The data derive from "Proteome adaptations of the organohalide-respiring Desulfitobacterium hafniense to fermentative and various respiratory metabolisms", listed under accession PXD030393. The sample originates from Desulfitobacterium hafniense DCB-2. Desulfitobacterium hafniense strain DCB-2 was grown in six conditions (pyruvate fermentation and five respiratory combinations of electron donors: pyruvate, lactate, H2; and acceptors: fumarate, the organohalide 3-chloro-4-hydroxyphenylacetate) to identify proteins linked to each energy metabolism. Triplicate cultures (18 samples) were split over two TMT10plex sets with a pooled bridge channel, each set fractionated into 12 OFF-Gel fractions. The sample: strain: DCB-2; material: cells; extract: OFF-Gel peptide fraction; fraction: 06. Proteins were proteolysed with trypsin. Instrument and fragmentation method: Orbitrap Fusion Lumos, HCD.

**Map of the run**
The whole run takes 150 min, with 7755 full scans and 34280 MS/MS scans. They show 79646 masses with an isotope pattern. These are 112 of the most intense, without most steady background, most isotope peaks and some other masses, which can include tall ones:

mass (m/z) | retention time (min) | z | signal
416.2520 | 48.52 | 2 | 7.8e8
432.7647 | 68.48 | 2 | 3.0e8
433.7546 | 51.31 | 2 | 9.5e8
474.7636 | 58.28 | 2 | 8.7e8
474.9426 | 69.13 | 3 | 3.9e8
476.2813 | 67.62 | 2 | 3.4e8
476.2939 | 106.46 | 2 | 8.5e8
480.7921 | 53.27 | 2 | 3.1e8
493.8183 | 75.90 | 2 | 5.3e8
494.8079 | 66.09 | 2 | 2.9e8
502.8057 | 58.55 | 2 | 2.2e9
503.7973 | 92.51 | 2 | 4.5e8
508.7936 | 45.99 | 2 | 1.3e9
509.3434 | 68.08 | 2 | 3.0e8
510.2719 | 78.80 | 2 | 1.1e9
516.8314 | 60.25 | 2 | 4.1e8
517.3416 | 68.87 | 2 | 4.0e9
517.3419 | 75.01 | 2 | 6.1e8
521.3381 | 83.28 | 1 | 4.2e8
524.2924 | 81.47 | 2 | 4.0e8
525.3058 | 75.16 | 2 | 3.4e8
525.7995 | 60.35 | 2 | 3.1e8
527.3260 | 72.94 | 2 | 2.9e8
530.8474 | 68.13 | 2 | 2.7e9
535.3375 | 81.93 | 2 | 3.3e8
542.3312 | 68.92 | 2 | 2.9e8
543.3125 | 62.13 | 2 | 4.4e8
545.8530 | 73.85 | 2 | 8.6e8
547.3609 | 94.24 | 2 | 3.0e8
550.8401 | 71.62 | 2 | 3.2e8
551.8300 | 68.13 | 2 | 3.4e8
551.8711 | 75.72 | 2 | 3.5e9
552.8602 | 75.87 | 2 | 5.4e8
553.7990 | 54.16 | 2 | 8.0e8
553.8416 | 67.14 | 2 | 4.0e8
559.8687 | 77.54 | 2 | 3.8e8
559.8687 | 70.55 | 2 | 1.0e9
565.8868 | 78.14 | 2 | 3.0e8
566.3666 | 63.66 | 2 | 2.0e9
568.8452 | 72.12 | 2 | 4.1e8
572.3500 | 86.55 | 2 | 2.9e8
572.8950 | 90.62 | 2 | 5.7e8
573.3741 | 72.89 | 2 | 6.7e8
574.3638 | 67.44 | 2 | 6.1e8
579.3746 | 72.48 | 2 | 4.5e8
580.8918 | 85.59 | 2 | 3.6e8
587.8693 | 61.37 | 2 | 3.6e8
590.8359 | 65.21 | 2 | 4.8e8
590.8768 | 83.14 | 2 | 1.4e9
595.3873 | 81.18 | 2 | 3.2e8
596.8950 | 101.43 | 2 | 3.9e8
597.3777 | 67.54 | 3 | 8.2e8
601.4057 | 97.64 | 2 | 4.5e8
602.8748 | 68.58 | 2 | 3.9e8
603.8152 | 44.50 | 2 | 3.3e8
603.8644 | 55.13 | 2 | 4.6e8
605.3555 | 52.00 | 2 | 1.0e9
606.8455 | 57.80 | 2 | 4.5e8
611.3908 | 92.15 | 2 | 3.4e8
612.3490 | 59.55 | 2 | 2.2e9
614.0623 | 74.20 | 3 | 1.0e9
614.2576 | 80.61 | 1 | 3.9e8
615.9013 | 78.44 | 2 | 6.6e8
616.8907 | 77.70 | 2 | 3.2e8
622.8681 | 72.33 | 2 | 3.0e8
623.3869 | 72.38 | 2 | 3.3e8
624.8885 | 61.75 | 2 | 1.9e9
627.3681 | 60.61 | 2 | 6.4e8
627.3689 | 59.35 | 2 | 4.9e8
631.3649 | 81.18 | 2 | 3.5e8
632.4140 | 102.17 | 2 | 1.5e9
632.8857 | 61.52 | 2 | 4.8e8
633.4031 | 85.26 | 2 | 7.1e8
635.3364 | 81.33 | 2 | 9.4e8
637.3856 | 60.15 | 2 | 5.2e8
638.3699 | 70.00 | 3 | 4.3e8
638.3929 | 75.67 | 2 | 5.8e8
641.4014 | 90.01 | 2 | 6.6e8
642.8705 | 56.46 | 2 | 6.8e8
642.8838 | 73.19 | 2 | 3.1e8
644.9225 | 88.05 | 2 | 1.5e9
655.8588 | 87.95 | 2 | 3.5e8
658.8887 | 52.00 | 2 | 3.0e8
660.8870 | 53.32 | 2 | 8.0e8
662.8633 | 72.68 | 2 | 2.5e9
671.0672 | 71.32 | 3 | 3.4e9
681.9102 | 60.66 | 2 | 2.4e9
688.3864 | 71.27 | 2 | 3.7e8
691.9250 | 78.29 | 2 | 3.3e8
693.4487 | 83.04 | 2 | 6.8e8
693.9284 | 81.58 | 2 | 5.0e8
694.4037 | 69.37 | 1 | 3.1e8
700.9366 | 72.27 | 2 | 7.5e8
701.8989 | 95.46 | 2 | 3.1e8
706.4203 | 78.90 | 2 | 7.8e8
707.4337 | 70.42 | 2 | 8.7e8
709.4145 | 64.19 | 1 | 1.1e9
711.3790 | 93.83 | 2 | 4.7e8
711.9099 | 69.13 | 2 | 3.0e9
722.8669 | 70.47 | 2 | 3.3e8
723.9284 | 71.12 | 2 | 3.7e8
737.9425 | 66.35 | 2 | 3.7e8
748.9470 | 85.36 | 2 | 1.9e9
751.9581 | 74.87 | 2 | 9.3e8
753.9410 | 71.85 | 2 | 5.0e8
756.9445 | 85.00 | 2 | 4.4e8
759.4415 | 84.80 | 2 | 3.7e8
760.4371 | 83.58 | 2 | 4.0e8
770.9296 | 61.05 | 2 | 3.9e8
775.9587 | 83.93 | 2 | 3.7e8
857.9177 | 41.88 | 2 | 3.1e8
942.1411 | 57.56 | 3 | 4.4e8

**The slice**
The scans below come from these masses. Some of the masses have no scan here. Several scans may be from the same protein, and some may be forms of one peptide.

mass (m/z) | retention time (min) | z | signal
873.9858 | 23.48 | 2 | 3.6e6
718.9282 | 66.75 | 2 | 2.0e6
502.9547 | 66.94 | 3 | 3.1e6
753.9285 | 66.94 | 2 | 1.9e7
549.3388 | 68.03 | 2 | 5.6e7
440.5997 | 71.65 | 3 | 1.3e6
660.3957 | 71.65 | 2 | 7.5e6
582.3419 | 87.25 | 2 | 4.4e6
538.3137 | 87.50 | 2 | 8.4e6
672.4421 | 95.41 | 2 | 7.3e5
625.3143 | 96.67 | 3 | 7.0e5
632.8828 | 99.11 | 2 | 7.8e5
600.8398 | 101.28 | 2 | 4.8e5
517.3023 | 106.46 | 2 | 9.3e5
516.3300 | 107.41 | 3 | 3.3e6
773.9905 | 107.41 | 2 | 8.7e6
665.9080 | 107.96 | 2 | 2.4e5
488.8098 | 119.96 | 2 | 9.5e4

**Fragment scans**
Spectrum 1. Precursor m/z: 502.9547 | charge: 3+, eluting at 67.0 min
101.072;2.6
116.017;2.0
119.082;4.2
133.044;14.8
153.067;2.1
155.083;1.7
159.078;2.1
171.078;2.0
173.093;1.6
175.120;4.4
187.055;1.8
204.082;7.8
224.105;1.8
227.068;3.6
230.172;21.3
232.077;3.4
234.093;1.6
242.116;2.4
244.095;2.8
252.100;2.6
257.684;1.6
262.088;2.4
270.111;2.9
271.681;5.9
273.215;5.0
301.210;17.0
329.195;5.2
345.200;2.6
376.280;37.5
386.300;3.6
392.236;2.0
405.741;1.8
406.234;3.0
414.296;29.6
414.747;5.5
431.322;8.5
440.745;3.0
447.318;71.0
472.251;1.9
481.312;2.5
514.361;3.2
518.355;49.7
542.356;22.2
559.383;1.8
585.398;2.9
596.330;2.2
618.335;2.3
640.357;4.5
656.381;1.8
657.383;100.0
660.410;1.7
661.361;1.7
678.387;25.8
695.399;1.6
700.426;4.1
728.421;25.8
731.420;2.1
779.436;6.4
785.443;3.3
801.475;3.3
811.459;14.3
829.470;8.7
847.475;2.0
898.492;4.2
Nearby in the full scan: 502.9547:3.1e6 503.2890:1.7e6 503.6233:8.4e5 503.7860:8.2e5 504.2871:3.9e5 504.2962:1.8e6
Ion assignments:
101.072  imm. Q
133.044  imm. C(cam)
155.083  internal AT-H2O
173.093  internal AT
204.082  internal C(cam)A-CO
230.172  tag ion
232.077  internal C(cam)A
234.093  internal TC(cam)-CO
244.095  internal QD
262.088  internal TC(cam)
273.215  a(1)
301.210  b(1)
376.280  y(1)
386.300  a(2)
414.296  b(2)
447.318  y(2)
514.361  a(3)
518.355  y(3)
542.356  b(3)
640.357  b(4)-NH3
657.383  b(4)
661.361  y(4)-NH3
678.387  y(4)
700.426  a(5)
728.421  b(5)
779.436  y(5)
801.475  a(6)
811.459  b(6)-H2O
829.470  b(6)
Candidate peptides: {"(tmt)-ALQDATC(cam)AAK(tmt)": "very strong, 99%"}
Source protein: Glutamine synthetase catalytic region (Dhaf_1327, B8G265)

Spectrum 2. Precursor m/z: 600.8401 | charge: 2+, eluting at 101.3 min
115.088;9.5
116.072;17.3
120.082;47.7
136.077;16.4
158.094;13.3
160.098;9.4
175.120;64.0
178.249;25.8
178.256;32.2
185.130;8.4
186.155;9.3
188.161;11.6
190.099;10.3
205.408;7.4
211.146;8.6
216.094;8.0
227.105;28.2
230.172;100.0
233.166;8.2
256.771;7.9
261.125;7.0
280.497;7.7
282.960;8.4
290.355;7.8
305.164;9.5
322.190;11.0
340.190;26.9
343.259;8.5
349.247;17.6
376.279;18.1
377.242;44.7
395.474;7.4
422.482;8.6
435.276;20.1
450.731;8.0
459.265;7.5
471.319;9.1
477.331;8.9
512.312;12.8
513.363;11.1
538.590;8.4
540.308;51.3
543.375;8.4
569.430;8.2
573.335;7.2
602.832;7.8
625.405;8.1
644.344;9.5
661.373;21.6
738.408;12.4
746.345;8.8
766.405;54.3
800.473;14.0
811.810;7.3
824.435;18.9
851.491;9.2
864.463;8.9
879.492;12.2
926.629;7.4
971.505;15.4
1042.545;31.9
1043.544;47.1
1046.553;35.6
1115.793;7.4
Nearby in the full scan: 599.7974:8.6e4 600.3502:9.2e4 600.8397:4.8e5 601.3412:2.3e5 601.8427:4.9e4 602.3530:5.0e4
Ion assignments:
120.082  imm. F
136.077  imm. Y
158.094  y(1)-NH3
175.120  y(1)
230.172  tag ion
305.164  y(2)-NH3
322.190  y(2)
340.190  internal PEL
349.247  a(1)
377.242  b(1)
435.276  y(3)
512.312  a(2)
540.308  b(2)
644.344  y(5)-NH3
661.373  y(5)
738.408  a(4)
766.405  b(4)
824.435  y(6)
851.491  a(5)
879.492  b(5)
Candidate peptides: {"(tmt)-FYPELFR": "strong, 95%"}
Source protein: Alpha-S1-casein (CSN1S1, P02662, Bos taurus), a common contaminant

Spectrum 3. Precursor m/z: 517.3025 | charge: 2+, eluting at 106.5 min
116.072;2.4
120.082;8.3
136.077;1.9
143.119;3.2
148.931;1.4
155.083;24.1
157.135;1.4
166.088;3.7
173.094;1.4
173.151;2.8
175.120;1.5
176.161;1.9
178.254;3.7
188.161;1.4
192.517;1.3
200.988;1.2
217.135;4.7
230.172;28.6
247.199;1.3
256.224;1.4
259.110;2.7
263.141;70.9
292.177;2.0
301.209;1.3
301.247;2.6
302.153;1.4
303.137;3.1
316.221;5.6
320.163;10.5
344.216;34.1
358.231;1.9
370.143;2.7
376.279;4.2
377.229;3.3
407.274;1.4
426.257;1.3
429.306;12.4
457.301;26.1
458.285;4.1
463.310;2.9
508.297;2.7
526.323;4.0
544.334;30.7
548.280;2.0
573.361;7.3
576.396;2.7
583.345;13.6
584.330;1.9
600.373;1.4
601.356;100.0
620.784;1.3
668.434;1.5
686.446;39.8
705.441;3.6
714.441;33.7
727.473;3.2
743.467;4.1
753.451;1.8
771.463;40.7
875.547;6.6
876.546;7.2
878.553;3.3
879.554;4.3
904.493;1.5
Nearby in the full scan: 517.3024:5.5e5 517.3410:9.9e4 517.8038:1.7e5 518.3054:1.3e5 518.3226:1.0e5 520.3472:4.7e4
Ion assignments:
120.082  imm. F
155.083  internal GP
166.088  y(1)
230.172  tag ion
263.141  y(2)
302.153  y(3)-H2O
316.221  a(1)
320.163  y(3)
344.216  b(1)
429.306  a(2)
457.301  b(2)
508.297  precursor-H2O^2+
526.323  b(3)-H2O
544.334  b(3)
573.361  a(4)
583.345  b(4)-H2O
584.330  b(4)-NH3
601.356  b(4)
686.446  a(5)
714.441  b(5)
743.467  a(6)
753.451  b(6)-H2O
771.463  b(6)
Candidate peptides: {"(tmt)-NLSGLGPF": "very strong, 99%"}
Source protein: Oligoendopeptidase, M3 family (Dhaf_2943, B8FYP3)

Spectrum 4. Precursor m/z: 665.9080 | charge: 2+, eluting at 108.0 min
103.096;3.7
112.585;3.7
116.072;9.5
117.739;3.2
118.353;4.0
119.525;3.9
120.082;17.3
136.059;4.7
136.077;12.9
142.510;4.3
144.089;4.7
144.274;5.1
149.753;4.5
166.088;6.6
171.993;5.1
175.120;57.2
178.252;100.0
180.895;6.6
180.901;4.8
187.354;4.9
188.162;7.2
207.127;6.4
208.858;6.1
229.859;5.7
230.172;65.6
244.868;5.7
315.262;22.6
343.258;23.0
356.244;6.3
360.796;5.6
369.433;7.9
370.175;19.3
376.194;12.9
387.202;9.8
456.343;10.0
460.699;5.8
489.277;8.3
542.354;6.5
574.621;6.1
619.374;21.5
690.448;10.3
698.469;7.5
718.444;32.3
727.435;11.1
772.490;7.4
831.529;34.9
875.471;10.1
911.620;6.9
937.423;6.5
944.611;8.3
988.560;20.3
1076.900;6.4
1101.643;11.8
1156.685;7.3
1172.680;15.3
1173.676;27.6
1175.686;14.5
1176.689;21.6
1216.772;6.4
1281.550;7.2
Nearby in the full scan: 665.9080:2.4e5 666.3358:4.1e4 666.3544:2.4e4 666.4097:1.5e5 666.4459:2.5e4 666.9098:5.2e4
Ion assignments:
175.120  y(1)
230.172  tag ion
315.262  a(1)
343.258  b(1)
370.175  y(3)-NH3
376.194  internal IM(diox)V
387.202  y(3)
456.343  b(2)
489.277  internal IM(diox)VL
619.374  b(3)
690.448  a(4)
718.444  b(4)
831.529  b(5)
875.471  y(7)
944.611  b(6)
988.560  y(8)
1156.685  b(8)
Candidate peptides: {"(tmt)-IIM(diox)VLIPDR": "strong, 90%"}
Source protein: CheW protein (Dhaf_4120, B8FTN7)

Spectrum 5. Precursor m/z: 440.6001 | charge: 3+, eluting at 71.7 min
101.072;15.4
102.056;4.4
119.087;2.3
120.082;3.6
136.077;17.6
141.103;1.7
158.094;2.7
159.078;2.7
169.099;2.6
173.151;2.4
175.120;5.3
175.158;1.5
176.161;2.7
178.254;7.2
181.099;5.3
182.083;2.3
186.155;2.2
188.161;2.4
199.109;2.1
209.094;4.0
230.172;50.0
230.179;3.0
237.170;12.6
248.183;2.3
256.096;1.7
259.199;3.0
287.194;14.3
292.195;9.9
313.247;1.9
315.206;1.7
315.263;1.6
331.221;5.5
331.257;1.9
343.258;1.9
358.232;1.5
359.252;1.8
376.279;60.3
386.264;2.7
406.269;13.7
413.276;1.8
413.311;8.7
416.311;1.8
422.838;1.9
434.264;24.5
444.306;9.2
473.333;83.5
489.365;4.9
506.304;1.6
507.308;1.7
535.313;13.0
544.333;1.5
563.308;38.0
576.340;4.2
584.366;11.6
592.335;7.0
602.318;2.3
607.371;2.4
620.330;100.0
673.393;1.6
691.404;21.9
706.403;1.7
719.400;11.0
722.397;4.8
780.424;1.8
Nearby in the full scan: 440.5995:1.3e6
Ion assignments:
101.072  imm. Q
102.056  imm. E
120.082  imm. F
230.172  tag ion
237.170  y(2)^2+
259.199  a(1)
287.194  b(1)
359.252  y(1)-NH3
376.279  y(1)
406.269  a(2)
434.264  b(2)
473.333  y(2)
535.313  a(3)
563.308  b(3)
584.366  y(3)-NH3
592.335  a(4)
602.318  b(4)-H2O
620.330  b(4)
691.404  a(5)
719.400  b(5)
Candidate peptides: {"(tmt)-GFEGVQPK(tmt)": "very strong, 99%"}
Source protein: Methicillin resistance protein (Dhaf_4843, B8FZ86)

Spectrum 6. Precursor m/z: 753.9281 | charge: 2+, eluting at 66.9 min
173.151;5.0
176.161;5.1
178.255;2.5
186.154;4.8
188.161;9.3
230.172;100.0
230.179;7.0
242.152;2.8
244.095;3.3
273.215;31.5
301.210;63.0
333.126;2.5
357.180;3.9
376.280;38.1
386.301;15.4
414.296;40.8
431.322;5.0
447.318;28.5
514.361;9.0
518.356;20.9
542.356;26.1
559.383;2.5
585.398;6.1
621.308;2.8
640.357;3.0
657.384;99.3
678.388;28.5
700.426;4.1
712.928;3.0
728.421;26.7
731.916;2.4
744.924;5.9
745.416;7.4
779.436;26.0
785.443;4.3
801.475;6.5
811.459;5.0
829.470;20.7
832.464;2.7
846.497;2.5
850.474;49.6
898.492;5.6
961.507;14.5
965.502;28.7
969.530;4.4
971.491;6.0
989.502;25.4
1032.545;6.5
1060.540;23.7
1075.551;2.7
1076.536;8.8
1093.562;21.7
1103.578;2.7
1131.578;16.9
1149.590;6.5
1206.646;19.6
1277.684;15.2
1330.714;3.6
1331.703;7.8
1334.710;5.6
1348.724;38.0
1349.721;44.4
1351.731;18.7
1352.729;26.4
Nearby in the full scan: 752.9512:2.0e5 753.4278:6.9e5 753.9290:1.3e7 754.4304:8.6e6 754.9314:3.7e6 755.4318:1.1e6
Same neutral mass as scan 1, at another charge and at about the same time. The peaks in common include that scan's b(4), b(5), b(6), y(1), y(2), y(3), y(4) and y(5).
Ion assignments:
230.172  tag ion
242.152  internal LQ
244.095  internal QD
273.215  a(1)
301.210  b(1)
333.126  internal ATC(cam)
357.180  internal LQD
376.280  y(1)
386.301  a(2)
414.296  b(2)
447.318  y(2)
514.361  a(3)
518.356  y(3)
542.356  b(3)
640.357  b(4)-NH3
657.384  b(4)
678.388  y(4)
700.426  a(5)
728.421  b(5)
744.924  precursor-H2O^2+
745.416  precursor-NH3^2+
779.436  y(5)
801.475  a(6)
811.459  b(6)-H2O
829.470  b(6)
832.464  y(6)-H2O
850.474  y(6)
961.507  a(7)
965.502  y(7)
971.491  b(7)-H2O
989.502  b(7)
1032.545  a(8)
1060.540  b(8)
1075.551  y(8)-H2O
1076.536  y(8)-NH3
1093.562  y(8)
1103.578  a(9)
1131.578  b(9)
1206.646  y(9)
Candidate peptides: {"(tmt)-ALQDATC(cam)AAK(tmt)": "very strong, 99%"}
Source protein: Glutamine synthetase catalytic region (Dhaf_1327, B8G265)

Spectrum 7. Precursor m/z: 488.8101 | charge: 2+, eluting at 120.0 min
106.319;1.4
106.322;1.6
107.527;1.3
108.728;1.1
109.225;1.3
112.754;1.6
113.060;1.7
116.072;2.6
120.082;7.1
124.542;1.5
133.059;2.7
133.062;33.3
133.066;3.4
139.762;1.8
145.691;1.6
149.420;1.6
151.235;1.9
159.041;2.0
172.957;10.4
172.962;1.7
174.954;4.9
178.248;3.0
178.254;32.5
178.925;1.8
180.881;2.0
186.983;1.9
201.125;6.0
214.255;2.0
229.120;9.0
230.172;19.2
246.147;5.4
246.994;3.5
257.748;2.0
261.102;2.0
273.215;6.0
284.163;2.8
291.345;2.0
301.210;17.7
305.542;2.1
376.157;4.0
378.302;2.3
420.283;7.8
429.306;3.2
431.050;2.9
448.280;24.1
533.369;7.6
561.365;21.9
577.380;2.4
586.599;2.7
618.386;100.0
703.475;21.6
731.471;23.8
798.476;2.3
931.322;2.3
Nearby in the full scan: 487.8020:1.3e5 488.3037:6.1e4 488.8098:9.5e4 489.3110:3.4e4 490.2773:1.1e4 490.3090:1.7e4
Ion assignments:
120.082  imm. F
133.062  y(1)
229.120  y(2)-NH3
230.172  tag ion
246.147  y(2)
273.215  a(1)
301.210  b(1)
420.283  a(2)
448.280  b(2)
533.369  a(3)
561.365  b(3)
618.386  b(4)
703.475  a(5)
731.471  b(5)
Candidate peptides: {"(tmt)-AFLGLLN": "very strong, 98%"}
Source protein: Rubrerythrin (Dhaf_4567, B8FWS0)

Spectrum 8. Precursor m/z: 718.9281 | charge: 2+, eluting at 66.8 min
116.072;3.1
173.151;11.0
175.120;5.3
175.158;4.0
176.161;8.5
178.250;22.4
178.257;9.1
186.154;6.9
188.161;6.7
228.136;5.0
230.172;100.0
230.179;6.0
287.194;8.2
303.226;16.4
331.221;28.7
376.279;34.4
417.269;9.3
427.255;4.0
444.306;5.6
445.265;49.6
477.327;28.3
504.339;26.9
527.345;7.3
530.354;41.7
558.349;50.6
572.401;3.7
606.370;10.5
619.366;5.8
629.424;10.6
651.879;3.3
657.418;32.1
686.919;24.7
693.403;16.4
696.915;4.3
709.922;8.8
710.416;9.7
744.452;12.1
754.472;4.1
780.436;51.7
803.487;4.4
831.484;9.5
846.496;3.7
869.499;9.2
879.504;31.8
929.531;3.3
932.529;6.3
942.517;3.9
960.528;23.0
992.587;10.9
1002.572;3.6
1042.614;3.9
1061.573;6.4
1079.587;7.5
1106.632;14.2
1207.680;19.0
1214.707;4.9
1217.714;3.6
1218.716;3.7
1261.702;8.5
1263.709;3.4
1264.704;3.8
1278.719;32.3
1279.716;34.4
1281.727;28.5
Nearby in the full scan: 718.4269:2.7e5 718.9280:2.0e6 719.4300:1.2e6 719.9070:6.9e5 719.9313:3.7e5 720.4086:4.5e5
Ion assignments:
230.172  tag ion
303.226  a(1)
331.221  b(1)
376.279  y(1)
417.269  a(2)
427.255  b(2)-H2O
445.265  b(2)
477.327  y(2)
530.354  a(3)
558.349  b(3)
709.922  precursor-H2O^2+
710.416  precursor-NH3^2+
879.504  y(6)
932.529  a(7)
942.517  b(7)-H2O
960.528  b(7)
992.587  y(7)
1061.573  b(8)
1106.632  y(8)
Candidate peptides: {"(tmt)-TNLDSISTK(tmt)": "strong, 95%"}
Source protein: Putative transcriptional regulator, TetR family (Dhaf_2537, B8FUF0)

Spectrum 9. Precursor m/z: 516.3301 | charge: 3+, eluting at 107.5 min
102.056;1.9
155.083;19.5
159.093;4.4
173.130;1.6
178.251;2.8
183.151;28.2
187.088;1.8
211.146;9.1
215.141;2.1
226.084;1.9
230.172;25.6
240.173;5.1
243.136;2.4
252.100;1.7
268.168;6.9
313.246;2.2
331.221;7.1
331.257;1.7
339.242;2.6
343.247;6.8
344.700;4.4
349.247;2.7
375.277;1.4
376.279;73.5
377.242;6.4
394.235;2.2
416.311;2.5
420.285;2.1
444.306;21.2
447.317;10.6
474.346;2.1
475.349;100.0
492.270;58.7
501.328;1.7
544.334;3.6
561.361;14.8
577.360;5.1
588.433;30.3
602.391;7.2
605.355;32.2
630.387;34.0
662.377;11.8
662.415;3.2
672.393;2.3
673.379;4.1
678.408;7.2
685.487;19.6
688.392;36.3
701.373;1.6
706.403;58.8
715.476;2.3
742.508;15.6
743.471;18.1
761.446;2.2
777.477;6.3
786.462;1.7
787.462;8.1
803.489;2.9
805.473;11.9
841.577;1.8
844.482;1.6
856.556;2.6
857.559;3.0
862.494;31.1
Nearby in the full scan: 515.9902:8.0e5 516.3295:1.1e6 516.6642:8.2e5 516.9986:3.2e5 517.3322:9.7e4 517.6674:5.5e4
Ion assignments:
155.083  internal GP
183.151  internal PI-CO
211.146  internal PI
215.141  internal IT
230.172  tag ion
268.168  internal GPI
343.247  y(4)^2+
349.247  a(1)
376.279  y(1)
377.242  b(1)
475.349  y(2)
492.270  b(2)
577.360  a(3)
588.433  y(3)
605.355  b(3)
678.408  a(4)
685.487  y(4)
688.392  b(4)-H2O
706.403  b(4)
742.508  y(5)
777.477  a(5)
787.462  b(5)-H2O
805.473  b(5)
841.577  y(6)
844.482  b(6)-H2O
862.494  b(6)
Candidate peptides: {"(tmt)-FDITVGPIVK(tmt)": "very strong, 99%"}
Source protein: FAD:protein FMN transferase (Dhaf_1504, B8FP31)

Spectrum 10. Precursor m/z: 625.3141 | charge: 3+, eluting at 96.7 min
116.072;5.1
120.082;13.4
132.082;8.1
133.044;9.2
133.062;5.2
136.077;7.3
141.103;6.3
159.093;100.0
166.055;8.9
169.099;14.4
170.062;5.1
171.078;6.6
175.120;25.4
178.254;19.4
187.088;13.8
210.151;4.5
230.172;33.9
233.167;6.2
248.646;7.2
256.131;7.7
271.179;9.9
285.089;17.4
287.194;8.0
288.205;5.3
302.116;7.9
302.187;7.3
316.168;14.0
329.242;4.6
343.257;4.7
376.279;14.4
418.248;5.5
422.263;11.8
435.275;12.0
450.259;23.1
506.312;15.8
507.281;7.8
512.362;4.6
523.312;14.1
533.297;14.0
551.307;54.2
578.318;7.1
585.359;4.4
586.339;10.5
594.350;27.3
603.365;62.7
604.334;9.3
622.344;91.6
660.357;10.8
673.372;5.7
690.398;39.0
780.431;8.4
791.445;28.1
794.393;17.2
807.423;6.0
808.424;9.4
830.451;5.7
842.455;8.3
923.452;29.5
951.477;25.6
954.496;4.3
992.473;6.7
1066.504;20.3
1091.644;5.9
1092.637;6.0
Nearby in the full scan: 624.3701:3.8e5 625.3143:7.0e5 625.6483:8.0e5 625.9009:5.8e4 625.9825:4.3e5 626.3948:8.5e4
Ion assignments:
120.082  imm. F
133.044  imm. C(cam)
136.077  imm. Y
141.103  internal PA-CO
159.093  imm. W
169.099  internal PA
175.120  y(1)
230.172  tag ion
256.131  internal SPA
271.179  y(2)-NH3
287.194  b(1)
288.205  y(2)
302.116  internal WD
302.187  y(5)^2+
316.168  internal PAF
418.248  y(3)-NH3
422.263  a(2)
435.275  y(3)
450.259  b(2)
506.312  y(4)
523.312  a(3)
533.297  b(3)-H2O
551.307  b(3)
586.339  y(5)-NH3
594.350  a(4)
603.365  y(5)
604.334  b(4)-H2O
622.344  b(4)
673.372  y(6)-NH3
690.398  y(6)
780.431  a(5)
791.445  y(7)
808.424  b(5)
923.452  b(6)
951.477  y(8)
1066.504  y(9)
Candidate peptides: {"(tmt)-GYTAWDC(cam)TSPAFLR": "very strong, 99%"}
Source protein: Glutamine synthetase catalytic region (Dhaf_1327, B8G265)

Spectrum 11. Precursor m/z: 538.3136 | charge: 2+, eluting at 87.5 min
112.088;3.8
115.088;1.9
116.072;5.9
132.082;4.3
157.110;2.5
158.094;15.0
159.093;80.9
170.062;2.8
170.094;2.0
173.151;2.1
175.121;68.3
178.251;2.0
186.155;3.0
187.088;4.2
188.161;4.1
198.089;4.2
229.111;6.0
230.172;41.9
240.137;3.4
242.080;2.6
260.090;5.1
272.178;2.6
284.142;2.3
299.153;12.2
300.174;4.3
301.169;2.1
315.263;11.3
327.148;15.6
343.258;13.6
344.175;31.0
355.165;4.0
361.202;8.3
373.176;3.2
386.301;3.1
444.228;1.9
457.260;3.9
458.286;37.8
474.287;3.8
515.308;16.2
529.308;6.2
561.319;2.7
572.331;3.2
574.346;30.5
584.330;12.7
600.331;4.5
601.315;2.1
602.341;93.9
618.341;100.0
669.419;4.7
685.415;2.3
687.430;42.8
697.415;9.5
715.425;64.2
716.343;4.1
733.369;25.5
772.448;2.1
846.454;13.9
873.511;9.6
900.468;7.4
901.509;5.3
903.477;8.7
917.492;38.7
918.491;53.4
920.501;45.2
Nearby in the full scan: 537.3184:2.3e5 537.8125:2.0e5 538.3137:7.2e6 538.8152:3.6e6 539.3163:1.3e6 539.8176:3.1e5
Ion assignments:
112.088  imm. R-NH3
157.110  y(1)-H2O
158.094  y(1)-NH3
159.093  imm. W
175.121  y(1)
230.172  tag ion
242.080  internal DGS-H2O
260.090  internal DGS
272.178  internal LW-CO
300.174  internal LW
315.263  a(1)
343.258  b(1)
344.175  y(2)-NH3
361.202  y(2)
373.176  internal DGSL
444.228  internal GSLW
457.260  y(3)-NH3
458.286  b(2)
474.287  y(3)
515.308  b(3)
529.308  precursor-H2O^2+
561.319  y(4)
574.346  a(4)
584.330  b(4)-H2O
600.331  y(5)-H2O
601.315  y(5)-NH3
602.341  b(4)
618.341  y(5)
687.430  a(5)
697.415  b(5)-H2O
715.425  b(5)
716.343  y(6)-NH3
733.369  y(6)
873.511  a(6)
901.509  b(6)
Candidate peptides: {"(tmt)-LDGSLWR": "very strong, 99%"}
Source protein: FAD:protein FMN transferase (Dhaf_1504, B8FP31)

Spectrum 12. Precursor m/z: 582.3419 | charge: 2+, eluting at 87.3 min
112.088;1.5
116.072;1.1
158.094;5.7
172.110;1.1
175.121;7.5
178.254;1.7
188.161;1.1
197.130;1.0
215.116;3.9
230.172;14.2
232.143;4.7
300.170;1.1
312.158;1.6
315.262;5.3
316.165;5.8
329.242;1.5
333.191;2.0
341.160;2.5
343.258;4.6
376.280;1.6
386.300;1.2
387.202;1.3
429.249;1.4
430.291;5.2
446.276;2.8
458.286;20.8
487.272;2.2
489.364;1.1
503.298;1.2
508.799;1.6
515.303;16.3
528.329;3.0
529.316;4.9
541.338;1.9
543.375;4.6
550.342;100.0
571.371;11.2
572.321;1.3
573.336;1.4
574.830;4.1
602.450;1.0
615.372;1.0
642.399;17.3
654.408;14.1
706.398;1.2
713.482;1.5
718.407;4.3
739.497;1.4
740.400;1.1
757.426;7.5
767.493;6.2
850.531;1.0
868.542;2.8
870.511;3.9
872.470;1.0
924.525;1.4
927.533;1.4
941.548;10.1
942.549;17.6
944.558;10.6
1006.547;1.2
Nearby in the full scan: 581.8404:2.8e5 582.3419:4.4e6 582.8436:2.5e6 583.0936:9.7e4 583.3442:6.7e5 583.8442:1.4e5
Ion assignments:
112.088  imm. R-NH3
158.094  y(1)-NH3
175.121  y(1)
215.116  y(2)-NH3
230.172  tag ion
232.143  y(2)
315.262  a(1)
316.165  y(3)-NH3
333.191  y(3)
343.258  b(1)
429.249  y(4)-NH3
430.291  a(2)
446.276  y(4)
458.286  b(2)
529.316  y(5)-CH4SO
543.375  a(3)
550.342  precursor-CH4SO^2+
571.371  b(3)
573.336  precursor-H2O^2+
642.399  y(6)-CH4SO
654.408  b(4)-CH4SO
706.398  y(6)
718.407  b(4)
757.426  y(7)-CH4SO
767.493  b(5)-CH4SO
868.542  b(6)-CH4SO
Candidate peptides: {"(tmt)-LDLM(ox)LTGR": "very strong, 99%"}
Source protein: Glutamine synthetase catalytic region (Dhaf_1327, B8G265)

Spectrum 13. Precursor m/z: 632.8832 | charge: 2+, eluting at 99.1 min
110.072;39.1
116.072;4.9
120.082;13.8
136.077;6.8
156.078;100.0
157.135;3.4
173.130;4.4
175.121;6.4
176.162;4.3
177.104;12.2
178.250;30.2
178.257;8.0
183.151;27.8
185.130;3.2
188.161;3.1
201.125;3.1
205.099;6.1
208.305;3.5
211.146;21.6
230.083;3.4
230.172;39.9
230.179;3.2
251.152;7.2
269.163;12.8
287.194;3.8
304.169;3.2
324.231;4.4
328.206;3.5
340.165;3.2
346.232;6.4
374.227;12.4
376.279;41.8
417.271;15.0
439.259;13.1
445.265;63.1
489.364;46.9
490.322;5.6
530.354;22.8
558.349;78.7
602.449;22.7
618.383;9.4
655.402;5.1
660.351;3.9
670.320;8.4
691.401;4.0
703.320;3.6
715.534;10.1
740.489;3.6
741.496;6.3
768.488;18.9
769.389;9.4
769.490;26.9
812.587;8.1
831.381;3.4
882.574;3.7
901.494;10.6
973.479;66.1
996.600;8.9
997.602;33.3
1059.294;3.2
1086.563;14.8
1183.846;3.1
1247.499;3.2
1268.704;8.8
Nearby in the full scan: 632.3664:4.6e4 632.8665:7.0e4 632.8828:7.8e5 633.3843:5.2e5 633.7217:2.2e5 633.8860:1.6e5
Ion assignments:
110.072  imm. H
156.078  y(1)
230.172  tag ion
251.152  y(2)-H2O
269.163  y(2)
287.194  b(1)
324.231  internal IPL
346.232  a(2)
374.227  b(2)
417.271  a(3)
439.259  internal PLID
445.265  b(3)
530.354  a(4)
558.349  b(4)
655.402  b(5)
740.489  a(6)
768.488  b(6)
996.600  b(8)
Candidate peptides: {"(tmt)-GSAIPLIDLH": "very strong, 99%"}
Source protein: CheW protein (Dhaf_4120, B8FTN7)

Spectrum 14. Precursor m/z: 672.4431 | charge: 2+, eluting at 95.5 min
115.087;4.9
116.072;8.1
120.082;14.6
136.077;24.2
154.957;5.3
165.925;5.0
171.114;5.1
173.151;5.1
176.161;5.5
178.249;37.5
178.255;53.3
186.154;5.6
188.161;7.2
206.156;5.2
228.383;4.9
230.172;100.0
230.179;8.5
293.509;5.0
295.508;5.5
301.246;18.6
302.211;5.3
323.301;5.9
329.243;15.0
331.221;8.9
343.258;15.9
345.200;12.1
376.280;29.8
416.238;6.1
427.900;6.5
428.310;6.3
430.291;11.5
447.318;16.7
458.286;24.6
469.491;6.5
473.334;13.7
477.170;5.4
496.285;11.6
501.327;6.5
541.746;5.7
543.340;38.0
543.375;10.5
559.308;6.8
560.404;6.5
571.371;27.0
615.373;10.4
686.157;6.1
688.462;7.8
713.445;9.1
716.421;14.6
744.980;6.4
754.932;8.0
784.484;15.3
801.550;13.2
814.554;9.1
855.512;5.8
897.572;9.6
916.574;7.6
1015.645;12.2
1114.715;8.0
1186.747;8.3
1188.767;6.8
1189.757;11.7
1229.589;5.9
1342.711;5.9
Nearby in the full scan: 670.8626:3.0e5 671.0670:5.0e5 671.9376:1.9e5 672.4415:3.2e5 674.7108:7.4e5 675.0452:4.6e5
Ion assignments:
230.172  tag ion
301.246  a(1)
329.243  b(1)
376.280  y(1)
428.310  b(2)
430.291  y(2)-NH3
447.318  y(2)
543.340  b(3)
543.375  y(3)-NH3
560.404  y(3)
688.462  y(5)
713.445  b(5)
784.484  b(6)
801.550  y(6)
897.572  b(7)
916.574  y(7)
1015.645  y(8)
Candidate peptides: {"(tmt)-VVDLGAIAK(tmt)": "very strong, 99%"}
Source protein: FAD:protein FMN transferase (Dhaf_1504, B8FP31)

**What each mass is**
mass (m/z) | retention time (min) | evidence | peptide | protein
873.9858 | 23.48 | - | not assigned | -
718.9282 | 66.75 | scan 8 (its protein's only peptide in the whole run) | (tmt)-TNLDSISTK(tmt) | Putative transcriptional regulator, TetR family (B8FUF0) (rests on one peptide)
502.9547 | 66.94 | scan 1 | (tmt)-ALQDATC(cam)AAK(tmt) | Glutamine synthetase catalytic region (B8G265)
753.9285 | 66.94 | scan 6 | (tmt)-ALQDATC(cam)AAK(tmt) | Glutamine synthetase catalytic region (B8G265)
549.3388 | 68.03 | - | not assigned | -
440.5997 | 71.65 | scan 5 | (tmt)-GFEGVQPK(tmt) | Methicillin resistance protein (B8FZ86)
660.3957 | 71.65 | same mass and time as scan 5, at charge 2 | (tmt)-GFEGVQPK(tmt) | Methicillin resistance protein (B8FZ86)
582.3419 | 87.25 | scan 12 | (tmt)-LDLM(ox)LTGR | Glutamine synthetase catalytic region (B8G265)
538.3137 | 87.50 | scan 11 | (tmt)-LDGSLWR | FAD:protein FMN transferase (B8FP31)
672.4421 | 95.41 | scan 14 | (tmt)-VVDLGAIAK(tmt) | FAD:protein FMN transferase (B8FP31)
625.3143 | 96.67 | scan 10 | (tmt)-GYTAWDC(cam)TSPAFLR | Glutamine synthetase catalytic region (B8G265)
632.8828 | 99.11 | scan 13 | (tmt)-GSAIPLIDLH | CheW protein (B8FTN7)
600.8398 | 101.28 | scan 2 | (tmt)-FYPELFR | CSN1S1 of Bos taurus, a contaminant
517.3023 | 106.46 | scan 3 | (tmt)-NLSGLGPF | Oligoendopeptidase, M3 family (B8FYP3)
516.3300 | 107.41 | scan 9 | (tmt)-FDITVGPIVK(tmt) | FAD:protein FMN transferase (B8FP31)
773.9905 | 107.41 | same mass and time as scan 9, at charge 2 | (tmt)-FDITVGPIVK(tmt) | FAD:protein FMN transferase (B8FP31)
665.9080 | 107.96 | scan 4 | (tmt)-IIM(diox)VLIPDR | CheW protein (B8FTN7)
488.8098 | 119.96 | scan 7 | (tmt)-AFLGLLN | Rubrerythrin (B8FWS0)

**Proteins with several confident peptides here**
- Scans 1, 6, 10 and 12: 3 peptides of Glutamine synthetase catalytic region (Dhaf_1327, B8G265). These scans cover residues 119-132, 208-215 and 636-645 of its 697 residues.
- Scans 4 and 13: 2 peptides of CheW protein (Dhaf_4120, B8FTN7). These scans cover residues 49-58 and 129-137 of its 151 residues.
- Scans 9, 11 and 14: 3 peptides of FAD:protein FMN transferase (Dhaf_1504, B8FP31). These scans cover residues 128-137, 183-191 and 225-231 of its 366 residues.